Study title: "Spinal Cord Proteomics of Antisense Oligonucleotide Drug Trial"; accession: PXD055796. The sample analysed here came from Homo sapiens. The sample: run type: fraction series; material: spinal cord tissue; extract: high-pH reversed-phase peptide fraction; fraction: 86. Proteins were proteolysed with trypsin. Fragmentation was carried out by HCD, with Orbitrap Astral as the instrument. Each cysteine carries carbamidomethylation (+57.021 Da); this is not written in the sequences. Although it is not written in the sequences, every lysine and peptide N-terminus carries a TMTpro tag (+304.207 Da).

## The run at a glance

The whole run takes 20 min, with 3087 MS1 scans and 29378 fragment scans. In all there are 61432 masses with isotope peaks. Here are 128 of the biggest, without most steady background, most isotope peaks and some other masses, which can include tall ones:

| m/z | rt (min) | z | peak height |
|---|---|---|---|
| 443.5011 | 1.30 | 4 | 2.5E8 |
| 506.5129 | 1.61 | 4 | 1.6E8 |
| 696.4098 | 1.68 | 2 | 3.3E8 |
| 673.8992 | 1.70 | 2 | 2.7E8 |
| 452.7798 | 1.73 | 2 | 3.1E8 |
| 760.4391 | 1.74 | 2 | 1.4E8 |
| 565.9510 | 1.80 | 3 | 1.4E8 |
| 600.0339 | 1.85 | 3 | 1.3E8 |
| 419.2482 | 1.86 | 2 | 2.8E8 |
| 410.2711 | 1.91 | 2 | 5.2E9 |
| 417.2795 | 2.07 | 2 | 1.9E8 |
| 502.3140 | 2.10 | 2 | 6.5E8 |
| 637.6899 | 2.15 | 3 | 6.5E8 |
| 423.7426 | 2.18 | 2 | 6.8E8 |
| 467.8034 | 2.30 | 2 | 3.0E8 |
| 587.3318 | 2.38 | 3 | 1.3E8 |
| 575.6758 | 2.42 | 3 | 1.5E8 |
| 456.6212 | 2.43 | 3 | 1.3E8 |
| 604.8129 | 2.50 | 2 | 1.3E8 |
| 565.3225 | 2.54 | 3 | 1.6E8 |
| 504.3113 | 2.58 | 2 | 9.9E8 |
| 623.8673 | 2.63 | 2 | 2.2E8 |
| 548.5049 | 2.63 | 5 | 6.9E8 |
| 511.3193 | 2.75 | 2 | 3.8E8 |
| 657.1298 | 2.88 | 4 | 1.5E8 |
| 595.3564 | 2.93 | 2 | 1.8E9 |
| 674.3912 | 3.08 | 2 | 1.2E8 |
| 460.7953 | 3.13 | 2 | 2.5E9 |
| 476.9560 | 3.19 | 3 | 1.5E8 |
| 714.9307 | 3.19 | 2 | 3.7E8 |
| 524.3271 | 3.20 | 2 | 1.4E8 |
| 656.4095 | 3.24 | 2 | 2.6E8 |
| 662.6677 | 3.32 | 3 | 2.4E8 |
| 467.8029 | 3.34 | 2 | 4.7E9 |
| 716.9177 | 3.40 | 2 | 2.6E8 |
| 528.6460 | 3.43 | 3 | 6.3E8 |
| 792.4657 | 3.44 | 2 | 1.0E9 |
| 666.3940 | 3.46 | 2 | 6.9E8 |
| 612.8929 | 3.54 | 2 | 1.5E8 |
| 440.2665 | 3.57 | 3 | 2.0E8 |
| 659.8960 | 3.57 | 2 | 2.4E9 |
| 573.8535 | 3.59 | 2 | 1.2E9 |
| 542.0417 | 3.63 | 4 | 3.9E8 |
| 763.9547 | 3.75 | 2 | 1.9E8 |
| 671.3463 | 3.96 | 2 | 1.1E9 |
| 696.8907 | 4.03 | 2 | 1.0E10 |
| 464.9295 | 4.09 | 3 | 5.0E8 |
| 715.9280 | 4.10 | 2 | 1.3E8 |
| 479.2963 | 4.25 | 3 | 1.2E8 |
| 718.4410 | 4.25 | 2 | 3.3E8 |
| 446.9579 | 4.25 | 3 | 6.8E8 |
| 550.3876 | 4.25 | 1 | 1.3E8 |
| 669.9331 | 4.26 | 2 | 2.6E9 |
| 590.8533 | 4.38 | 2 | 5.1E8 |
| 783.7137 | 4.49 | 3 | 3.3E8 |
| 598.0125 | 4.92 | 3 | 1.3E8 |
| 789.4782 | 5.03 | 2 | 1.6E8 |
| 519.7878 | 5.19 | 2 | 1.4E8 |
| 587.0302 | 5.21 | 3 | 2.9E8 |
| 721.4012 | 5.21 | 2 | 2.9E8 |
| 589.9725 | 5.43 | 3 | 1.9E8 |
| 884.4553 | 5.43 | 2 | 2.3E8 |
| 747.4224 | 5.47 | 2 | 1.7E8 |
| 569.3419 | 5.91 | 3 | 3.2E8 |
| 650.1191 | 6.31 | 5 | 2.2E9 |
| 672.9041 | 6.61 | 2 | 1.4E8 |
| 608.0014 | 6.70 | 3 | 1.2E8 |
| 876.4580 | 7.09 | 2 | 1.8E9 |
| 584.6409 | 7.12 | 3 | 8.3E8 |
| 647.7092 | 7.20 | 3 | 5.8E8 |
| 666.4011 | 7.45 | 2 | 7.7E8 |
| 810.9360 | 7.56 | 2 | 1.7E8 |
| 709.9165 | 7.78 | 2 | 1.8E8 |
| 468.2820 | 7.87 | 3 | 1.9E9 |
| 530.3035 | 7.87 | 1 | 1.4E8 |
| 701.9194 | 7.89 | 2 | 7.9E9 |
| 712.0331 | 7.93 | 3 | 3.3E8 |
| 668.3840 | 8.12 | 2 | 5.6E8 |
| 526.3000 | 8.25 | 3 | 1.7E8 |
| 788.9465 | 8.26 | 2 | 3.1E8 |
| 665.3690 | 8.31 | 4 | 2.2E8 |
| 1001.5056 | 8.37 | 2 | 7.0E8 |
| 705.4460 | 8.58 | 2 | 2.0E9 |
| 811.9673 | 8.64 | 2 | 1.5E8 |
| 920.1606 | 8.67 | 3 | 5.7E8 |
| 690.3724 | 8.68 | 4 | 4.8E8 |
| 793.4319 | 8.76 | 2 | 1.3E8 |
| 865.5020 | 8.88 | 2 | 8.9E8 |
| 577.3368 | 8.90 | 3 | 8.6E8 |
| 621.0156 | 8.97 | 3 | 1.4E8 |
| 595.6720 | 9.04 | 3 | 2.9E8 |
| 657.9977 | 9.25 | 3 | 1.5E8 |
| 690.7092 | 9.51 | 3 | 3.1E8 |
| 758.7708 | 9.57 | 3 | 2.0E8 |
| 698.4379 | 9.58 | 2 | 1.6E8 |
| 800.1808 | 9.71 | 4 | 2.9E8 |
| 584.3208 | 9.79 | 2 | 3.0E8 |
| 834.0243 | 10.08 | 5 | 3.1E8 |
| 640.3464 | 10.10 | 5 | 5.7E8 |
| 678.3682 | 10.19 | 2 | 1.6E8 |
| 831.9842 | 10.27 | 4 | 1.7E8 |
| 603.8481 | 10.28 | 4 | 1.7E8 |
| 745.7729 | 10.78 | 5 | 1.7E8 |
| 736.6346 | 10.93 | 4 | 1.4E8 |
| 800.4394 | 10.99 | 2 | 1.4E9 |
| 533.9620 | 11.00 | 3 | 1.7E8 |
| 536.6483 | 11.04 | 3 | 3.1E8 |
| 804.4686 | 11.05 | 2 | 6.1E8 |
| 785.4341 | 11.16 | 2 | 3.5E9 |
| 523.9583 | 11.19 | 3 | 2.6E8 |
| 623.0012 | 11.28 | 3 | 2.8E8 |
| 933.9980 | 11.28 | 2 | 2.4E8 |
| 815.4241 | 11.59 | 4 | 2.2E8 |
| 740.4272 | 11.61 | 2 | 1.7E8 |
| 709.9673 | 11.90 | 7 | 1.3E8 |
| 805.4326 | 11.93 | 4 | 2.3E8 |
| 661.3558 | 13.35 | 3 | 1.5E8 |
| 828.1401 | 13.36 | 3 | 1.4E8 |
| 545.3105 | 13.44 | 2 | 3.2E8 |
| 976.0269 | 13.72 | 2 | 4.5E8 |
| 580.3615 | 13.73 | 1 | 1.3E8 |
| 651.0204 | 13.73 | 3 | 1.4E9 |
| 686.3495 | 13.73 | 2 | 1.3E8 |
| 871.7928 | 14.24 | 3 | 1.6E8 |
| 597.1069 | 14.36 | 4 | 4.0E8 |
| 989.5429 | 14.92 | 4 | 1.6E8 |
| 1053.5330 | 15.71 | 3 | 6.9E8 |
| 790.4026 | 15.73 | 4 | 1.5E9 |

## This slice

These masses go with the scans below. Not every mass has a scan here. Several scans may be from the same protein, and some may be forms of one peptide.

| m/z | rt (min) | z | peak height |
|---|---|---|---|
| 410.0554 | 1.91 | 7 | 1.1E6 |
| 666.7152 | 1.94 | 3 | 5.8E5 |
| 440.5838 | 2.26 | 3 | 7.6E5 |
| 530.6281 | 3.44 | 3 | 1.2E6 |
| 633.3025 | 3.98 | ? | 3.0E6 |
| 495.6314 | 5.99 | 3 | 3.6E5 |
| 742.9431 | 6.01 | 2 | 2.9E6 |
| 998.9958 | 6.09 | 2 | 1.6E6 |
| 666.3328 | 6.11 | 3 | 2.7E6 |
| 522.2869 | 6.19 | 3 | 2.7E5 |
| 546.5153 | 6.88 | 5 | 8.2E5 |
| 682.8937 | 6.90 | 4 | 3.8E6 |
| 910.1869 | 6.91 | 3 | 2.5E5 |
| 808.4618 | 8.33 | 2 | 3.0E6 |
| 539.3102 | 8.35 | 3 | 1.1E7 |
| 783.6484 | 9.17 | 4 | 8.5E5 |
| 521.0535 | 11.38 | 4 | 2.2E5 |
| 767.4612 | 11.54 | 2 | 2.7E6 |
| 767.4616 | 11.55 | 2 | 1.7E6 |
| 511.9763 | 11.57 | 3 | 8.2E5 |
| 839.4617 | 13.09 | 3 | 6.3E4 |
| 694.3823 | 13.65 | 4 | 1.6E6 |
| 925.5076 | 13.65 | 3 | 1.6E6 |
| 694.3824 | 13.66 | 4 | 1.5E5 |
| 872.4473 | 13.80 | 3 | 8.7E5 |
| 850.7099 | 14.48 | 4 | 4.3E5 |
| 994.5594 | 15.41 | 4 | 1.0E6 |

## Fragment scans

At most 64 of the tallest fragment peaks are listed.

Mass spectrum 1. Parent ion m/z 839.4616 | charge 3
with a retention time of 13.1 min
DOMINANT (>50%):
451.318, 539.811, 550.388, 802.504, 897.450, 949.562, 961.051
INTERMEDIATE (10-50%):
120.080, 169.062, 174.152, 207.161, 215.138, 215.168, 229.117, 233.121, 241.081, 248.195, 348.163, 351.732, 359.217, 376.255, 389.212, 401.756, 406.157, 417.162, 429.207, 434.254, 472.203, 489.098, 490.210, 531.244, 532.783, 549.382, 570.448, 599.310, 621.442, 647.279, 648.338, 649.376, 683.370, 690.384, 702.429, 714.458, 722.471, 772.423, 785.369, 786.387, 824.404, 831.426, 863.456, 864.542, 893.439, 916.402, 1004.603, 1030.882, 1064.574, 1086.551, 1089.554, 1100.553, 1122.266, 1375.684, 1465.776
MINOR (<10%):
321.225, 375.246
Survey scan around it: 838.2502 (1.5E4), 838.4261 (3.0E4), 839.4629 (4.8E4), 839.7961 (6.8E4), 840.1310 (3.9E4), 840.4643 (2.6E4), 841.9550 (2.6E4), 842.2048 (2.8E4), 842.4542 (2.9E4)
Proposed sequence: AVLDVFEEGTEASAATAVK - 90%
From: Alpha-1-antichymotrypsin (SERPINA3, P01011)
Annotated peaks:
y1 451.318
y2 550.388
y4 722.471
y6 864.542
b1 376.255
b5 802.504
b6 949.562
y8-H2O 1004.603
int FEE 406.157
int EEGT 417.162
imm F 120.080

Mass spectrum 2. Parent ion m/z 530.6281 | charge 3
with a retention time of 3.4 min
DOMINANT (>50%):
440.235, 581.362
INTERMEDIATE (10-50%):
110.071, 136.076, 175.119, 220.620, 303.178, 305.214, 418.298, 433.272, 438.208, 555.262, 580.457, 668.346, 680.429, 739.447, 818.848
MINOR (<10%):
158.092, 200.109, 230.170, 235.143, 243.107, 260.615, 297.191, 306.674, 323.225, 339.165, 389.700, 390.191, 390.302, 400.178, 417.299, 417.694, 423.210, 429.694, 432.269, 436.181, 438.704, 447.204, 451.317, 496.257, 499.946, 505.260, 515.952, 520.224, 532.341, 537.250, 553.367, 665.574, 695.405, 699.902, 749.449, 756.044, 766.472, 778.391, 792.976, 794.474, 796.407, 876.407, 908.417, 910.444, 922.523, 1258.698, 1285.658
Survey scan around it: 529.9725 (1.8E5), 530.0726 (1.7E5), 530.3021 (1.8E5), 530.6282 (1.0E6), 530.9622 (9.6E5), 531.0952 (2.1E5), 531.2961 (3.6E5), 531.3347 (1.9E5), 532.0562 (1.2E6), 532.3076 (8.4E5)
Proposed sequence: LYVNQLDHGAR - 99%
From: Isoform 10 of Dystrobrevin alpha (DTNA, Q9Y4J8-10)
Annotated peaks:
y1 175.119
y3 303.178
y4 440.235
y4^2 220.620
y5 555.262
y6 668.346
y7 796.407
y8 910.444
y9^2 505.260
b1 418.298
b2 581.362
b3 680.429
b4 794.474
b5 922.523
y1-NH3 158.092
y4-NH3 423.210
y5-H2O 537.250
y7-H2O 778.391
y7-H2O^2 389.700
y7-NH3^2 390.191
y9-H2O^2 496.257
a1 390.302
a2 553.367
a4 766.472
int NQ 243.107
imm H 110.071
imm Y 136.076
cleaved tag 305.214

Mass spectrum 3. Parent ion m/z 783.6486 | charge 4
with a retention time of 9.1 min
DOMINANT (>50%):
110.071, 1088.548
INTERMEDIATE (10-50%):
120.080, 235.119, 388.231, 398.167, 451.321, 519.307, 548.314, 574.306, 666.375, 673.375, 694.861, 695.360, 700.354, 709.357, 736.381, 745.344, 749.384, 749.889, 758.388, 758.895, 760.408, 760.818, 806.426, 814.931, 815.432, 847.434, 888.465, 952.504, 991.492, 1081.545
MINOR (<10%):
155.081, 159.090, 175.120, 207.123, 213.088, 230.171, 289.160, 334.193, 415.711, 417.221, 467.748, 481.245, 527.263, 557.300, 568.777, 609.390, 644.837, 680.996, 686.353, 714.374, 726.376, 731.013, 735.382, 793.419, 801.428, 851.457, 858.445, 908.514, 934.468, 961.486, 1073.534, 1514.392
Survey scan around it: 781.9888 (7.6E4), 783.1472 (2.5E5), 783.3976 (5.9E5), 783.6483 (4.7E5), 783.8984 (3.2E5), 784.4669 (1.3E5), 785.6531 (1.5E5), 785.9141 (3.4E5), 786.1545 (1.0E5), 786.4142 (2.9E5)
Proposed sequence: VDFGQTEPHTVLFHEPGSSSVWVGGR at M+2 - 99%
From: Semaphorin-7A (SEMA7A, O75326)
Annotated peaks:
y1 175.120
y3 289.160
y4 388.231
y5 574.306
y6 673.375
y7 760.408
y8 847.434
y9 934.468
y10 991.492
y11 1088.548
b2 519.307
b3 666.375
b5 851.457
b6 952.504
b7 1081.545
b11^2 758.388
b12^2 814.931
b13^2 888.465
y8-NH3^2 415.711
b11-H2O^2 749.384
b12-NH3^2 806.426
int PG 155.081
int PH-CO 207.123
int PH 235.119
int LFHE 527.263
int PHTVL 548.314
imm H 110.071
imm F 120.080
imm W 159.090
b11-H2O^2 isotope 749.889
b11^2 isotope 758.895
b12^2 isotope 815.432

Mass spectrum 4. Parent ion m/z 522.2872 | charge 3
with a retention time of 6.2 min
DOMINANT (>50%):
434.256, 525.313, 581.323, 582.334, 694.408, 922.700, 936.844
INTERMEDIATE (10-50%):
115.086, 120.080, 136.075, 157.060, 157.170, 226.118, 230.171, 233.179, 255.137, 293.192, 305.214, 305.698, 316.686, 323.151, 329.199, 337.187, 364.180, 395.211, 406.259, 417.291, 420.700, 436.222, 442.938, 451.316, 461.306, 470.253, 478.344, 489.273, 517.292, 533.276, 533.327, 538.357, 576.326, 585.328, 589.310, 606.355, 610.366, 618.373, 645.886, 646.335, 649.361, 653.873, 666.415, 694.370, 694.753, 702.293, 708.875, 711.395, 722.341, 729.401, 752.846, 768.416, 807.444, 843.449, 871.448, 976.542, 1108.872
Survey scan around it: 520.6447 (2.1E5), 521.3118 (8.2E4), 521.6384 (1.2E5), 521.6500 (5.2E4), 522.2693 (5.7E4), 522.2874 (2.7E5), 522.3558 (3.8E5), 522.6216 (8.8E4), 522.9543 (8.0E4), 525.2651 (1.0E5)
Proposed sequence: EFLPQGPVAM(ox)R - 98%
From: Methylglutaconyl-CoA hydratase, mitochondrial (AUH, Q13825)
Annotated peaks:
y5 589.310
y6 646.335
y8 871.448
y8^2 436.222
b1 434.256
b2 581.323
b3 694.408
b6 976.542
y5-CH4SO 525.313
y6-CH4SO 582.334
y8-CH4SO 807.444
a1 406.259
a3 666.415
imm F 120.080
cleaved tag 305.214

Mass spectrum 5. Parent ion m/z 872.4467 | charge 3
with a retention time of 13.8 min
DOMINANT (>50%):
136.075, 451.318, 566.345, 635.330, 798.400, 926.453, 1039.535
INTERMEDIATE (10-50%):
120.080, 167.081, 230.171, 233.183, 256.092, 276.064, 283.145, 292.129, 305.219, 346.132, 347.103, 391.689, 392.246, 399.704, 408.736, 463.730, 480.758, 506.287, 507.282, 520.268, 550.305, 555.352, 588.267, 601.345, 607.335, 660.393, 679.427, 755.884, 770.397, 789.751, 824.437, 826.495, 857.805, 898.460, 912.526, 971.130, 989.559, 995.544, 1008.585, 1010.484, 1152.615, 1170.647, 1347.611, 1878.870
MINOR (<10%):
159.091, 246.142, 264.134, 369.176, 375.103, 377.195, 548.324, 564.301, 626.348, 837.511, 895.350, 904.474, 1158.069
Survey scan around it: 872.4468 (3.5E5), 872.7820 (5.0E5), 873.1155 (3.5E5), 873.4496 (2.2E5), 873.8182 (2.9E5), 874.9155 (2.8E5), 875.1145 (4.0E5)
Proposed sequence: SNEYQLIDCAQYFLDK - 99%
From: Guanine nucleotide-binding protein G(s) subunit alpha isoforms short (GNAS, P63092)
Annotated peaks:
y1 451.318
y2 566.345
y3 679.427
y4 826.495
y5 989.559
b1 392.246
b2 506.287
b3 635.330
b4 798.400
b5 926.453
b6 1039.535
b7 1152.615
y6-H2O^2 550.305
y7-H2O 1170.647
a3 607.335
a4 770.397
a5 898.460
int YQ-CO 264.134
int DC 276.064
int YQ 292.129
int DCA 347.103
imm F 120.080
imm Y 136.075

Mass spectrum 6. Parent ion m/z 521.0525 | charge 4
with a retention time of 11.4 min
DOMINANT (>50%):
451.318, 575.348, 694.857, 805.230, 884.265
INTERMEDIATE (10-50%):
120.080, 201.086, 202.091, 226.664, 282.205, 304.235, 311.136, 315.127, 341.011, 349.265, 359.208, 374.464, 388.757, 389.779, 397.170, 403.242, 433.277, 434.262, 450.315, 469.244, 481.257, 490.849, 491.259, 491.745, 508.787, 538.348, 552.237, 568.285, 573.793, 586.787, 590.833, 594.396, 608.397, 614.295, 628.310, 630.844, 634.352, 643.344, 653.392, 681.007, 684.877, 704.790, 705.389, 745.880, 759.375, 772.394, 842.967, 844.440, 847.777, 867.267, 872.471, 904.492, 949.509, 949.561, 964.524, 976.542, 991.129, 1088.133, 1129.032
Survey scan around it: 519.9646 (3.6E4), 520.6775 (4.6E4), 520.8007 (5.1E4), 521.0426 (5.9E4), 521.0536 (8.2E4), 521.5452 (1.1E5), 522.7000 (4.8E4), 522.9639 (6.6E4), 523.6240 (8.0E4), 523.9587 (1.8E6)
Proposed sequence: GAAAEAAGILQDAVSK at M+1 - 45%
From: Huntingtin-interacting protein 1-related protein (HIP1R, O75146), if the peptide is right
Annotated peaks:
y1 451.318
y2 538.348
y10^2 653.392
b2 433.277
b4 575.348
y5-H2O^2 403.242

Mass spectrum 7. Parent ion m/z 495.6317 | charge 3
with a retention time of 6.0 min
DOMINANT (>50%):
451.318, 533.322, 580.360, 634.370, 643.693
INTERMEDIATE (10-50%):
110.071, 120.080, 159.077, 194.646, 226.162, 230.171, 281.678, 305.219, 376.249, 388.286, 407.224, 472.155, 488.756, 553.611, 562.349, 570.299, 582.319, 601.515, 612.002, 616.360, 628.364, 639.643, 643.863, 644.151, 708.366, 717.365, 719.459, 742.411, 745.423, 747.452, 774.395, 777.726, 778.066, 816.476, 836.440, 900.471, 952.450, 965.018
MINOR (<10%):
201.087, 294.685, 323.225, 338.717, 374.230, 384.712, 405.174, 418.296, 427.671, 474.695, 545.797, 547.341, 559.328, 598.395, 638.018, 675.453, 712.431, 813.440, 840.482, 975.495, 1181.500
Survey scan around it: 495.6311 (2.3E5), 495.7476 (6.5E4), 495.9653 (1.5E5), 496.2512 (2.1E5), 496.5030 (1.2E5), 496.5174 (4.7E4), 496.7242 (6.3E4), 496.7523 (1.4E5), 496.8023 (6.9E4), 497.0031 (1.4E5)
Proposed sequence: LDTLSAEK - 99%
From: Huntingtin-interacting protein 1-related protein (HIP1R, O75146)
Annotated peaks:
y1 451.318
y1^2 226.162
y2 580.360
b1 418.296
b2 533.322
b3 634.370
b4 747.452
y2-H2O 562.349
y2-H2O^2 281.678
b3-H2O 616.360
b5-H2O 816.476
a4 719.459

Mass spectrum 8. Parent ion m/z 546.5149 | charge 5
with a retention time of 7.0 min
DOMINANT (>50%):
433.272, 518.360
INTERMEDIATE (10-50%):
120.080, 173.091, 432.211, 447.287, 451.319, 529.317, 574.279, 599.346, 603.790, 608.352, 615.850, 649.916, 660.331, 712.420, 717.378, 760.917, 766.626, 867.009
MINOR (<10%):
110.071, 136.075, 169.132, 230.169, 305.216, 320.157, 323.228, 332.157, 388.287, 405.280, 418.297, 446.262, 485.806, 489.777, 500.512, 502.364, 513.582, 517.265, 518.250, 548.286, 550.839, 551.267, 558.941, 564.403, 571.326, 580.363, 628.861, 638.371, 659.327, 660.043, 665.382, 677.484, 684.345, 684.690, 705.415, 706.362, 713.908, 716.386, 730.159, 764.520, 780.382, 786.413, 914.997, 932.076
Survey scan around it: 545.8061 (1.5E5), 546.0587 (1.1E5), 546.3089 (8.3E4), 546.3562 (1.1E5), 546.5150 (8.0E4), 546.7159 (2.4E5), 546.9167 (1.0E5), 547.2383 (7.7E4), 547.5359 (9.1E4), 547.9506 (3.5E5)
Proposed sequence: RLPEGISASSPVAEEHSLIK - 99%
From: Isoform 10 of Dystrobrevin alpha (DTNA, Q9Y4J8-10)
Annotated peaks:
y1 451.319
y2 564.403
y3 677.484
y4 764.520
y8^2 615.850
y9^2 665.382
y10^2 713.908
b6^2 485.806
b7^2 529.317
b9^2 608.352
b17^3 684.690
y7-H2O^2 571.326
b9-H2O^2 599.346
imm H 110.071

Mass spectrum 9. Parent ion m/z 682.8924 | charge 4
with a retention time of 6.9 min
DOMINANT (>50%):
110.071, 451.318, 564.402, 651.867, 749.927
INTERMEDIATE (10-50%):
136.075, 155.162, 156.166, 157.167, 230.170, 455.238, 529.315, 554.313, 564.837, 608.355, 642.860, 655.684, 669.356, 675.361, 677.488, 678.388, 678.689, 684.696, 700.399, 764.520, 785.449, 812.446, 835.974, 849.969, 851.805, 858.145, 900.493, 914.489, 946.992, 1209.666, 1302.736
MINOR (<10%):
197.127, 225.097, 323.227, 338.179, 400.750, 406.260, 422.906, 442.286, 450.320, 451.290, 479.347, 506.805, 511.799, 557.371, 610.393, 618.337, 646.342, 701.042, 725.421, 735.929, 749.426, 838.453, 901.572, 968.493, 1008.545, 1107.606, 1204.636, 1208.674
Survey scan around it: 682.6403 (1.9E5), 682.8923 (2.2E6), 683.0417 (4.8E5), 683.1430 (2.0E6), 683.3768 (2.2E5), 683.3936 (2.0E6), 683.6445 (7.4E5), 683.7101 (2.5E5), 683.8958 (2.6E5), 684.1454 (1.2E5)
The same neutral mass as scan 8, in a different charge state and at about the same time. Shared peaks include scan 8's b7^2, b9^2, b17^3, y1, y2, y3 and y4.
Proposed sequence: RLPEGISASSPVAEEHSLIK - 99%
From: Isoform 10 of Dystrobrevin alpha (DTNA, Q9Y4J8-10)
Annotated peaks:
y1 451.318
y2 564.402
y3 677.488
y4 764.520
y5 901.572
y5^2 451.290
b4^2 400.750
b7^2 529.315
b8^2 564.837
b9^2 608.355
b10 1302.736
b10^2 651.867
b11^2 700.399
b12^2 749.927
b13^2 785.449
b14^2 849.969
b15^2 914.489
b16^3 655.684
b17^3 684.696
y5-H2O^2 442.286
y6-H2O^2 506.805
b2-NH3 557.371
b10-H2O^2 642.860
parent-H2O^4 678.388
int PV 197.127
int HS 225.097
int HSL 338.179
imm H 110.071

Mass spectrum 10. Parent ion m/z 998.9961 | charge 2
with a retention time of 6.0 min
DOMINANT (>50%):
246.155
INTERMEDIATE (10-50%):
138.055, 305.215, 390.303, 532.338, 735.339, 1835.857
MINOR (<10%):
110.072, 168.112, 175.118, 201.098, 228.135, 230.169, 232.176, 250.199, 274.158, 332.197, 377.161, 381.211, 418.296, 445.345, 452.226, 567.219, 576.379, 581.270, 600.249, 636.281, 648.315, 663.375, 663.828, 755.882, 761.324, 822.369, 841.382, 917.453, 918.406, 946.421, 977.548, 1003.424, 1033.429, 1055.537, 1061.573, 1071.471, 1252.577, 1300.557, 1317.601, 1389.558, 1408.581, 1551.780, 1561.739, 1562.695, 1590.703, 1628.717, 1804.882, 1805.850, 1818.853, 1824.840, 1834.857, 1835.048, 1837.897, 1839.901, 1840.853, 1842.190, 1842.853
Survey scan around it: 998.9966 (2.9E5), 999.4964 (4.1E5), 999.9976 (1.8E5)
Proposed sequence: INMNGINNSSGMVDAR - 99%
From: Ubiquitin-conjugating enzyme E2 variant 2 (UBE2V2, Q15819)
Annotated peaks:
y1 175.118
y2 246.155
y6 648.315
y7 735.339
y8 822.369
b1 418.296
b2 532.338
b3 663.375
b7 1061.573
y9-H2O 918.406
y10-NH3 1033.429
y13-NH3 1317.601
y15-NH3 1562.695
b15-H2O 1804.882
b15-NH3 1805.850
a1 390.303
int IN 228.135
cleaved tag 305.215

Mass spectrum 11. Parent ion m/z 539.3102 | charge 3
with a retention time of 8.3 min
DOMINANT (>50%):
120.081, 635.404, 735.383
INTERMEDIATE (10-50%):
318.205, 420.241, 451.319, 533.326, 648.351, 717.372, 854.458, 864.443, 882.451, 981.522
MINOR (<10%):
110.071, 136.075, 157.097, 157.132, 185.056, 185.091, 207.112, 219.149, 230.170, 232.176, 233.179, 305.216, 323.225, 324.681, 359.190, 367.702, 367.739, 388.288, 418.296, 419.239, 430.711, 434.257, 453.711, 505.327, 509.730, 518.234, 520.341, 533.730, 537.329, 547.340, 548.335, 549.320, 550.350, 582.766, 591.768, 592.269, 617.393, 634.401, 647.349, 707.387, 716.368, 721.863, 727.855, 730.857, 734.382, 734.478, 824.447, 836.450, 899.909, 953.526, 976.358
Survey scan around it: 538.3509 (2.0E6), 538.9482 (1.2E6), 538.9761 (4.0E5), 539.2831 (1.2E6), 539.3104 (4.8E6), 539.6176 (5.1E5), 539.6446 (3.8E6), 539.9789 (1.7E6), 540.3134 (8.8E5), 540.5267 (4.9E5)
Proposed sequence: DIDSFVPSK - 99%
From: Dihydrolipoyllysine-residue acetyltransferase component of pyruvate dehydrogenase complex, mitochondrial (DLAT, P10515)
Annotated peaks:
y1 451.319
y3 635.404
y3^2 318.205
y4 734.478
y4^2 367.739
b1 420.241
b2 533.326
b3 648.351
b4 735.383
b5 882.451
b6 981.522
y2-H2O 520.341
y3-H2O 617.393
b4-H2O 717.372
b5-H2O 864.443
a2 505.327
a4 707.387
a5 854.458
a6 953.526
int PS-CO 157.097
int PS 185.091
imm F 120.081
cleaved tag 305.216

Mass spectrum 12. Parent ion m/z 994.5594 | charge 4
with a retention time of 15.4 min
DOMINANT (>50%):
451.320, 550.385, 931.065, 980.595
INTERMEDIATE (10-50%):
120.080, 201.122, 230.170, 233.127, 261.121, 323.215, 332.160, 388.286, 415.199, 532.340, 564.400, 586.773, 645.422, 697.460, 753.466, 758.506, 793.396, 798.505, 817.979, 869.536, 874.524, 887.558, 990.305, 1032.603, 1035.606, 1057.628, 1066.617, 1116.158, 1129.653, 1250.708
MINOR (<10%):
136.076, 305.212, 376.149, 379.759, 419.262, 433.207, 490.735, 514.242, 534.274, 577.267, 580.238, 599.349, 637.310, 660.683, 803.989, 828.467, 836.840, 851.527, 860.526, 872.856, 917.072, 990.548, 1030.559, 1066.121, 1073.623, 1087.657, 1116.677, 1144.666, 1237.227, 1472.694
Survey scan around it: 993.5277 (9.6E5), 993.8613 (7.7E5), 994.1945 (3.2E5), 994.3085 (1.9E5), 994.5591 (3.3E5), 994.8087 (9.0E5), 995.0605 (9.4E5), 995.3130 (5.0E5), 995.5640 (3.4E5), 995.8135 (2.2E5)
Proposed sequence: NIILEEGKEILVGDVGQTVDDPYATFVK - 99%
From: Cofilin-1 (CFL1, P23528)
Annotated peaks:
y1 451.320
y2 550.385
y3 697.460
y4 798.505
y5 869.536
y6 1032.603
y7 1129.653
b1 419.262
b2 532.340
b3 645.422
b4 758.506
b5 887.558
b7 1073.623
b8^2 753.466
b9^2 817.979
b10^2 874.524
b11^2 931.065
b12^2 980.595
b14^2 1066.617
b15^2 1116.158
b16^2 1144.666
y5-H2O 851.527
b14-H2O^2 1057.628
b18-NH3^2 1250.708
parent-NH3^4 990.305
int TV 201.122
int PY-CO 233.127
int PY 261.121
int PYA 332.160
int DPY 376.149
int PYAT 433.207
imm F 120.080
imm Y 136.076
cleaved tag 305.212
parent-NH3^4 isotope 990.548

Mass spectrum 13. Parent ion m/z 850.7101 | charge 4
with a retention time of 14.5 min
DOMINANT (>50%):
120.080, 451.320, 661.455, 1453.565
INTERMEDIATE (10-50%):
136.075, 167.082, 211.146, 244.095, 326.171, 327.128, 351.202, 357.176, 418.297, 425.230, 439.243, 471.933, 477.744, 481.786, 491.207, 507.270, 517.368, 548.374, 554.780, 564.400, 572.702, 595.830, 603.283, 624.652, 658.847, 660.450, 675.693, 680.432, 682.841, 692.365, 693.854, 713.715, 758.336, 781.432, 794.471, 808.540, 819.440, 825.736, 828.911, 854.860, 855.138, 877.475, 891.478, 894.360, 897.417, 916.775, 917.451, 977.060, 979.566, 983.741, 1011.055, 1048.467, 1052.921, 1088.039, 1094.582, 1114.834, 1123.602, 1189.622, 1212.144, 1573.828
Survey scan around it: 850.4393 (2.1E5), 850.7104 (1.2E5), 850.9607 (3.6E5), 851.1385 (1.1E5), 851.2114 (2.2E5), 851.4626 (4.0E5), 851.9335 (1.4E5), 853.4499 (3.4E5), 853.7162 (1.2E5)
Proposed sequence: IVYNNADGTEINEVEVDPITTFPLK - 90%
From: Collagen alpha-1(XIV) chain (COL14A1, Q05707)
Annotated peaks:
y1 451.320
y2 564.400
y3 661.455
y4 808.540
b1 418.297
b2 517.368
b3 680.432
b4 794.471
b6 979.566
b7 1094.582
b5-NH3 891.478
int ADG 244.095
int DPI 326.171
int EIN 357.176
imm F 120.080
imm Y 136.075

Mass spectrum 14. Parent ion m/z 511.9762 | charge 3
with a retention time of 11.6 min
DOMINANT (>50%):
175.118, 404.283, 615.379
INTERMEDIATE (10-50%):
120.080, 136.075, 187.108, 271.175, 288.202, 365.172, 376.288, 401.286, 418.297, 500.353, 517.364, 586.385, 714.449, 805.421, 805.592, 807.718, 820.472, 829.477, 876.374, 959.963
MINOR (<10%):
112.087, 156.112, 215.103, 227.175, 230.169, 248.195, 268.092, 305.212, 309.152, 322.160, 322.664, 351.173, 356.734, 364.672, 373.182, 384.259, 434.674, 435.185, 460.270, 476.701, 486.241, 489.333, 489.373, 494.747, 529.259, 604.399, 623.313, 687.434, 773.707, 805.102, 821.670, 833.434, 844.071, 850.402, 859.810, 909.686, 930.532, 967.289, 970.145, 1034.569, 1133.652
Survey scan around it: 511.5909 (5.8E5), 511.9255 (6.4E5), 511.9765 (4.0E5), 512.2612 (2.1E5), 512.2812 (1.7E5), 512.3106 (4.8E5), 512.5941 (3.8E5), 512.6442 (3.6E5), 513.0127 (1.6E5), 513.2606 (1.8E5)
Proposed sequence: VLSTDVDVILR - 99%
From: Palmitoyl-protein thioesterase ABHD10, mitochondrial (ABHD10, Q9NUJ1)
Annotated peaks:
y1 175.118
y2 288.202
y3 401.286
y4 500.353
y5 615.379
y6 714.449
y7 829.477
y8 930.532
b1 404.283
b2 517.364
b3 604.399
b5 820.472
b7 1034.569
y2-NH3 271.175
y3-NH3 384.259
b3-H2O 586.385
b4-H2O 687.434
a1 376.288
a2 489.373
int DV-CO 187.108
int DV 215.103
int IL 227.175
imm R-NH3 112.087
cleaved tag 305.212

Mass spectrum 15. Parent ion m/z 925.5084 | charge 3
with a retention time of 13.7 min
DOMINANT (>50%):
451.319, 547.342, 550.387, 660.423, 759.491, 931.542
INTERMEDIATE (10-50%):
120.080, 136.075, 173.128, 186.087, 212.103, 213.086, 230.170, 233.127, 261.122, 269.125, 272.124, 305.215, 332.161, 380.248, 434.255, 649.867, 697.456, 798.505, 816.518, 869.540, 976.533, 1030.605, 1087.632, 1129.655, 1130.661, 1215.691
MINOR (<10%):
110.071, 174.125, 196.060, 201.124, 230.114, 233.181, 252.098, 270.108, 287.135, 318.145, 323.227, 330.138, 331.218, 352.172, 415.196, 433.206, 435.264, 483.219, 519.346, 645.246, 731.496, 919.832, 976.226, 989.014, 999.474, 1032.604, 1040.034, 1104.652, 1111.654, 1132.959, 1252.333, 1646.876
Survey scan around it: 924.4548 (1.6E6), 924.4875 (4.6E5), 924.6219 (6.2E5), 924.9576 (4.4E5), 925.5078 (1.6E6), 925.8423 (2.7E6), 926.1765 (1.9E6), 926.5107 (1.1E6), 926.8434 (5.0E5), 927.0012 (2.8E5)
Relative to scan 12, the neutral mass is about 1200.71 Da lighter. The peaks in common include that scan's y1, y2, y3, y4, y5, y6 and y7.
Proposed sequence: EILVGDVGQTVDDPYATFVK - 99%
From: Cofilin-1 (CFL1, P23528)
Annotated peaks:
y1 451.319
y2 550.387
y3 697.456
y4 798.505
y5 869.540
y6 1032.604
y7 1129.655
b1 434.255
b2 547.342
b3 660.423
b4 759.491
b5 816.518
b6 931.542
b7 1030.605
b8 1087.632
b9 1215.691
y7-H2O 1111.654
a2 519.346
a4 731.496
parent-NH3^3 919.832
int TV-CO 173.128
int GQ 186.087
int TV 201.124
int QT-H2O 212.103
int DP 213.086
int QT 230.114
int PY-CO 233.127
int PY 261.122
int GQT-H2O 269.125
int VGD 272.124
int GQT 287.135
int PYA 332.161
int PYAT 433.206
imm F 120.080
imm Y 136.075
cleaved tag 305.215
y7 isotope 1130.661

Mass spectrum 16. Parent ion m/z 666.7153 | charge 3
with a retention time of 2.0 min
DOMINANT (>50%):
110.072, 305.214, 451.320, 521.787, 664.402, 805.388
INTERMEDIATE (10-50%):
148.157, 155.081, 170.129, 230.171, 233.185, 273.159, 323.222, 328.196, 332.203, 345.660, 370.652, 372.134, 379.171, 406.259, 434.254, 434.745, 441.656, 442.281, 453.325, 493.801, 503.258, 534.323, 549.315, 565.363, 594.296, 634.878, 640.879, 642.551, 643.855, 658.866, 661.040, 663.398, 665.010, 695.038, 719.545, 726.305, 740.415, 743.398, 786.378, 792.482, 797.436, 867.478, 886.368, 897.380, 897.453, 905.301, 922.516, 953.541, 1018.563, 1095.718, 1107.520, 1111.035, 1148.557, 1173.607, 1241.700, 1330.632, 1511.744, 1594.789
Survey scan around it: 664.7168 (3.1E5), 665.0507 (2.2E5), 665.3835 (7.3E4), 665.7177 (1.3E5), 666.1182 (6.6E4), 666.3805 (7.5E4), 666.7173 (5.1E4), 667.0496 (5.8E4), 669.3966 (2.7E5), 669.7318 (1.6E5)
Proposed sequence: ECPNPKPDK at M+1 - 99%
From: Semaphorin-7A (SEMA7A, O75326)
Annotated peaks:
y1 451.320
y3 663.398
y3^2 332.203
y4 1095.718
b1 434.254
b2 594.296
b4 805.388
y2-NH3 549.315
b6-H2O^2 658.866
a1 406.259
int CPN 372.134
int PNPKPD 953.541
cleaved tag 305.214
y3 isotope 664.402

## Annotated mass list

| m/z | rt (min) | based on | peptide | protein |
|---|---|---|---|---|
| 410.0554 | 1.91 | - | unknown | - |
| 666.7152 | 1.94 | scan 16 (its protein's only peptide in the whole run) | ECPNPKPDK at M+1 | SEMA7A (rests on one peptide) |
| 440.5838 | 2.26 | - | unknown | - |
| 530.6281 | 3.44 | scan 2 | LYVNQLDHGAR | DTNA |
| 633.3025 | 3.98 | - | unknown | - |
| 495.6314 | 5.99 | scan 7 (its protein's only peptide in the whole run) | LDTLSAEK | HIP1R (rests on one peptide) |
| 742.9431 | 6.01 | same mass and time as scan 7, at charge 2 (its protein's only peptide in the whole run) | LDTLSAEK | HIP1R (rests on one peptide) |
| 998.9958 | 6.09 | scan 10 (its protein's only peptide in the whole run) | INMNGINNSSGMVDAR | UBE2V2 (rests on one peptide) |
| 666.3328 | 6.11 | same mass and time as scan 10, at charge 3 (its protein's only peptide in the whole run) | INMNGINNSSGMVDAR | UBE2V2 (rests on one peptide) |
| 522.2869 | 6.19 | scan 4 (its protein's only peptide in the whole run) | EFLPQGPVAM(ox)R | AUH (rests on one peptide) |
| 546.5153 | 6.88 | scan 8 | RLPEGISASSPVAEEHSLIK | DTNA |
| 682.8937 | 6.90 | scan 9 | RLPEGISASSPVAEEHSLIK | DTNA |
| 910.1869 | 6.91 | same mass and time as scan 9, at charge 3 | RLPEGISASSPVAEEHSLIK | DTNA |
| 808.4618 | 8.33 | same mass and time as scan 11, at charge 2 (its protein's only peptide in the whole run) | DIDSFVPSK | DLAT (rests on one peptide) |
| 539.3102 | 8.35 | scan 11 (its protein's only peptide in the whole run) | DIDSFVPSK | DLAT (rests on one peptide) |
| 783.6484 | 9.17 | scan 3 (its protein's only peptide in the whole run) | VDFGQTEPHTVLFHEPGSSSVWVGGR at M+2 | SEMA7A (rests on one peptide) |
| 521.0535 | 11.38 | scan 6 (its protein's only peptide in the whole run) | GAAAEAAGILQDAVSK at M+1 (only a guess) | HIP1R, if the peptide is right (rests on one peptide) |
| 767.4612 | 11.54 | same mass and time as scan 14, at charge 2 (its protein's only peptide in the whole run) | VLSTDVDVILR | ABHD10 (rests on one peptide) |
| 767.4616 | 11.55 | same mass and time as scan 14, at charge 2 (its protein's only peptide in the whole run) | VLSTDVDVILR | ABHD10 (rests on one peptide) |
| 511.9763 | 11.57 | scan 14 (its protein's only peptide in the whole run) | VLSTDVDVILR | ABHD10 (rests on one peptide) |
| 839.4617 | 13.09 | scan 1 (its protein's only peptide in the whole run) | AVLDVFEEGTEASAATAVK | SERPINA3 (rests on one peptide) |
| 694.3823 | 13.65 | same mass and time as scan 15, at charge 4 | EILVGDVGQTVDDPYATFVK | CFL1 |
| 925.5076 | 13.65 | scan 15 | EILVGDVGQTVDDPYATFVK | CFL1 |
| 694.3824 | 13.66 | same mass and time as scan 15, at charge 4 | EILVGDVGQTVDDPYATFVK | CFL1 |
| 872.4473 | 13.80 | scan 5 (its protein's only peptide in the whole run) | SNEYQLIDCAQYFLDK | GNAS (rests on one peptide) |
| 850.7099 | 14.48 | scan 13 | IVYNNADGTEINEVEVDPITTFPLK | COL14A1 |
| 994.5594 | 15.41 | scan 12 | NIILEEGKEILVGDVGQTVDDPYATFVK | CFL1 |

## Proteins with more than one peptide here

- Scans 2, 8 and 9: 2 peptides of Isoform 10 of Dystrobrevin alpha (DTNA, Q9Y4J8-10). These scans cover residues 44-74 of its 395 residues.
- Scans 3 and 16: 2 peptides of Semaphorin-7A (SEMA7A, O75326). These scans cover residues 67-92 and 540-548 of its 666 residues.
- Scans 12 and 15: 2 peptides of Cofilin-1 (CFL1, P23528). These scans cover residues 46-73 of its 166 residues.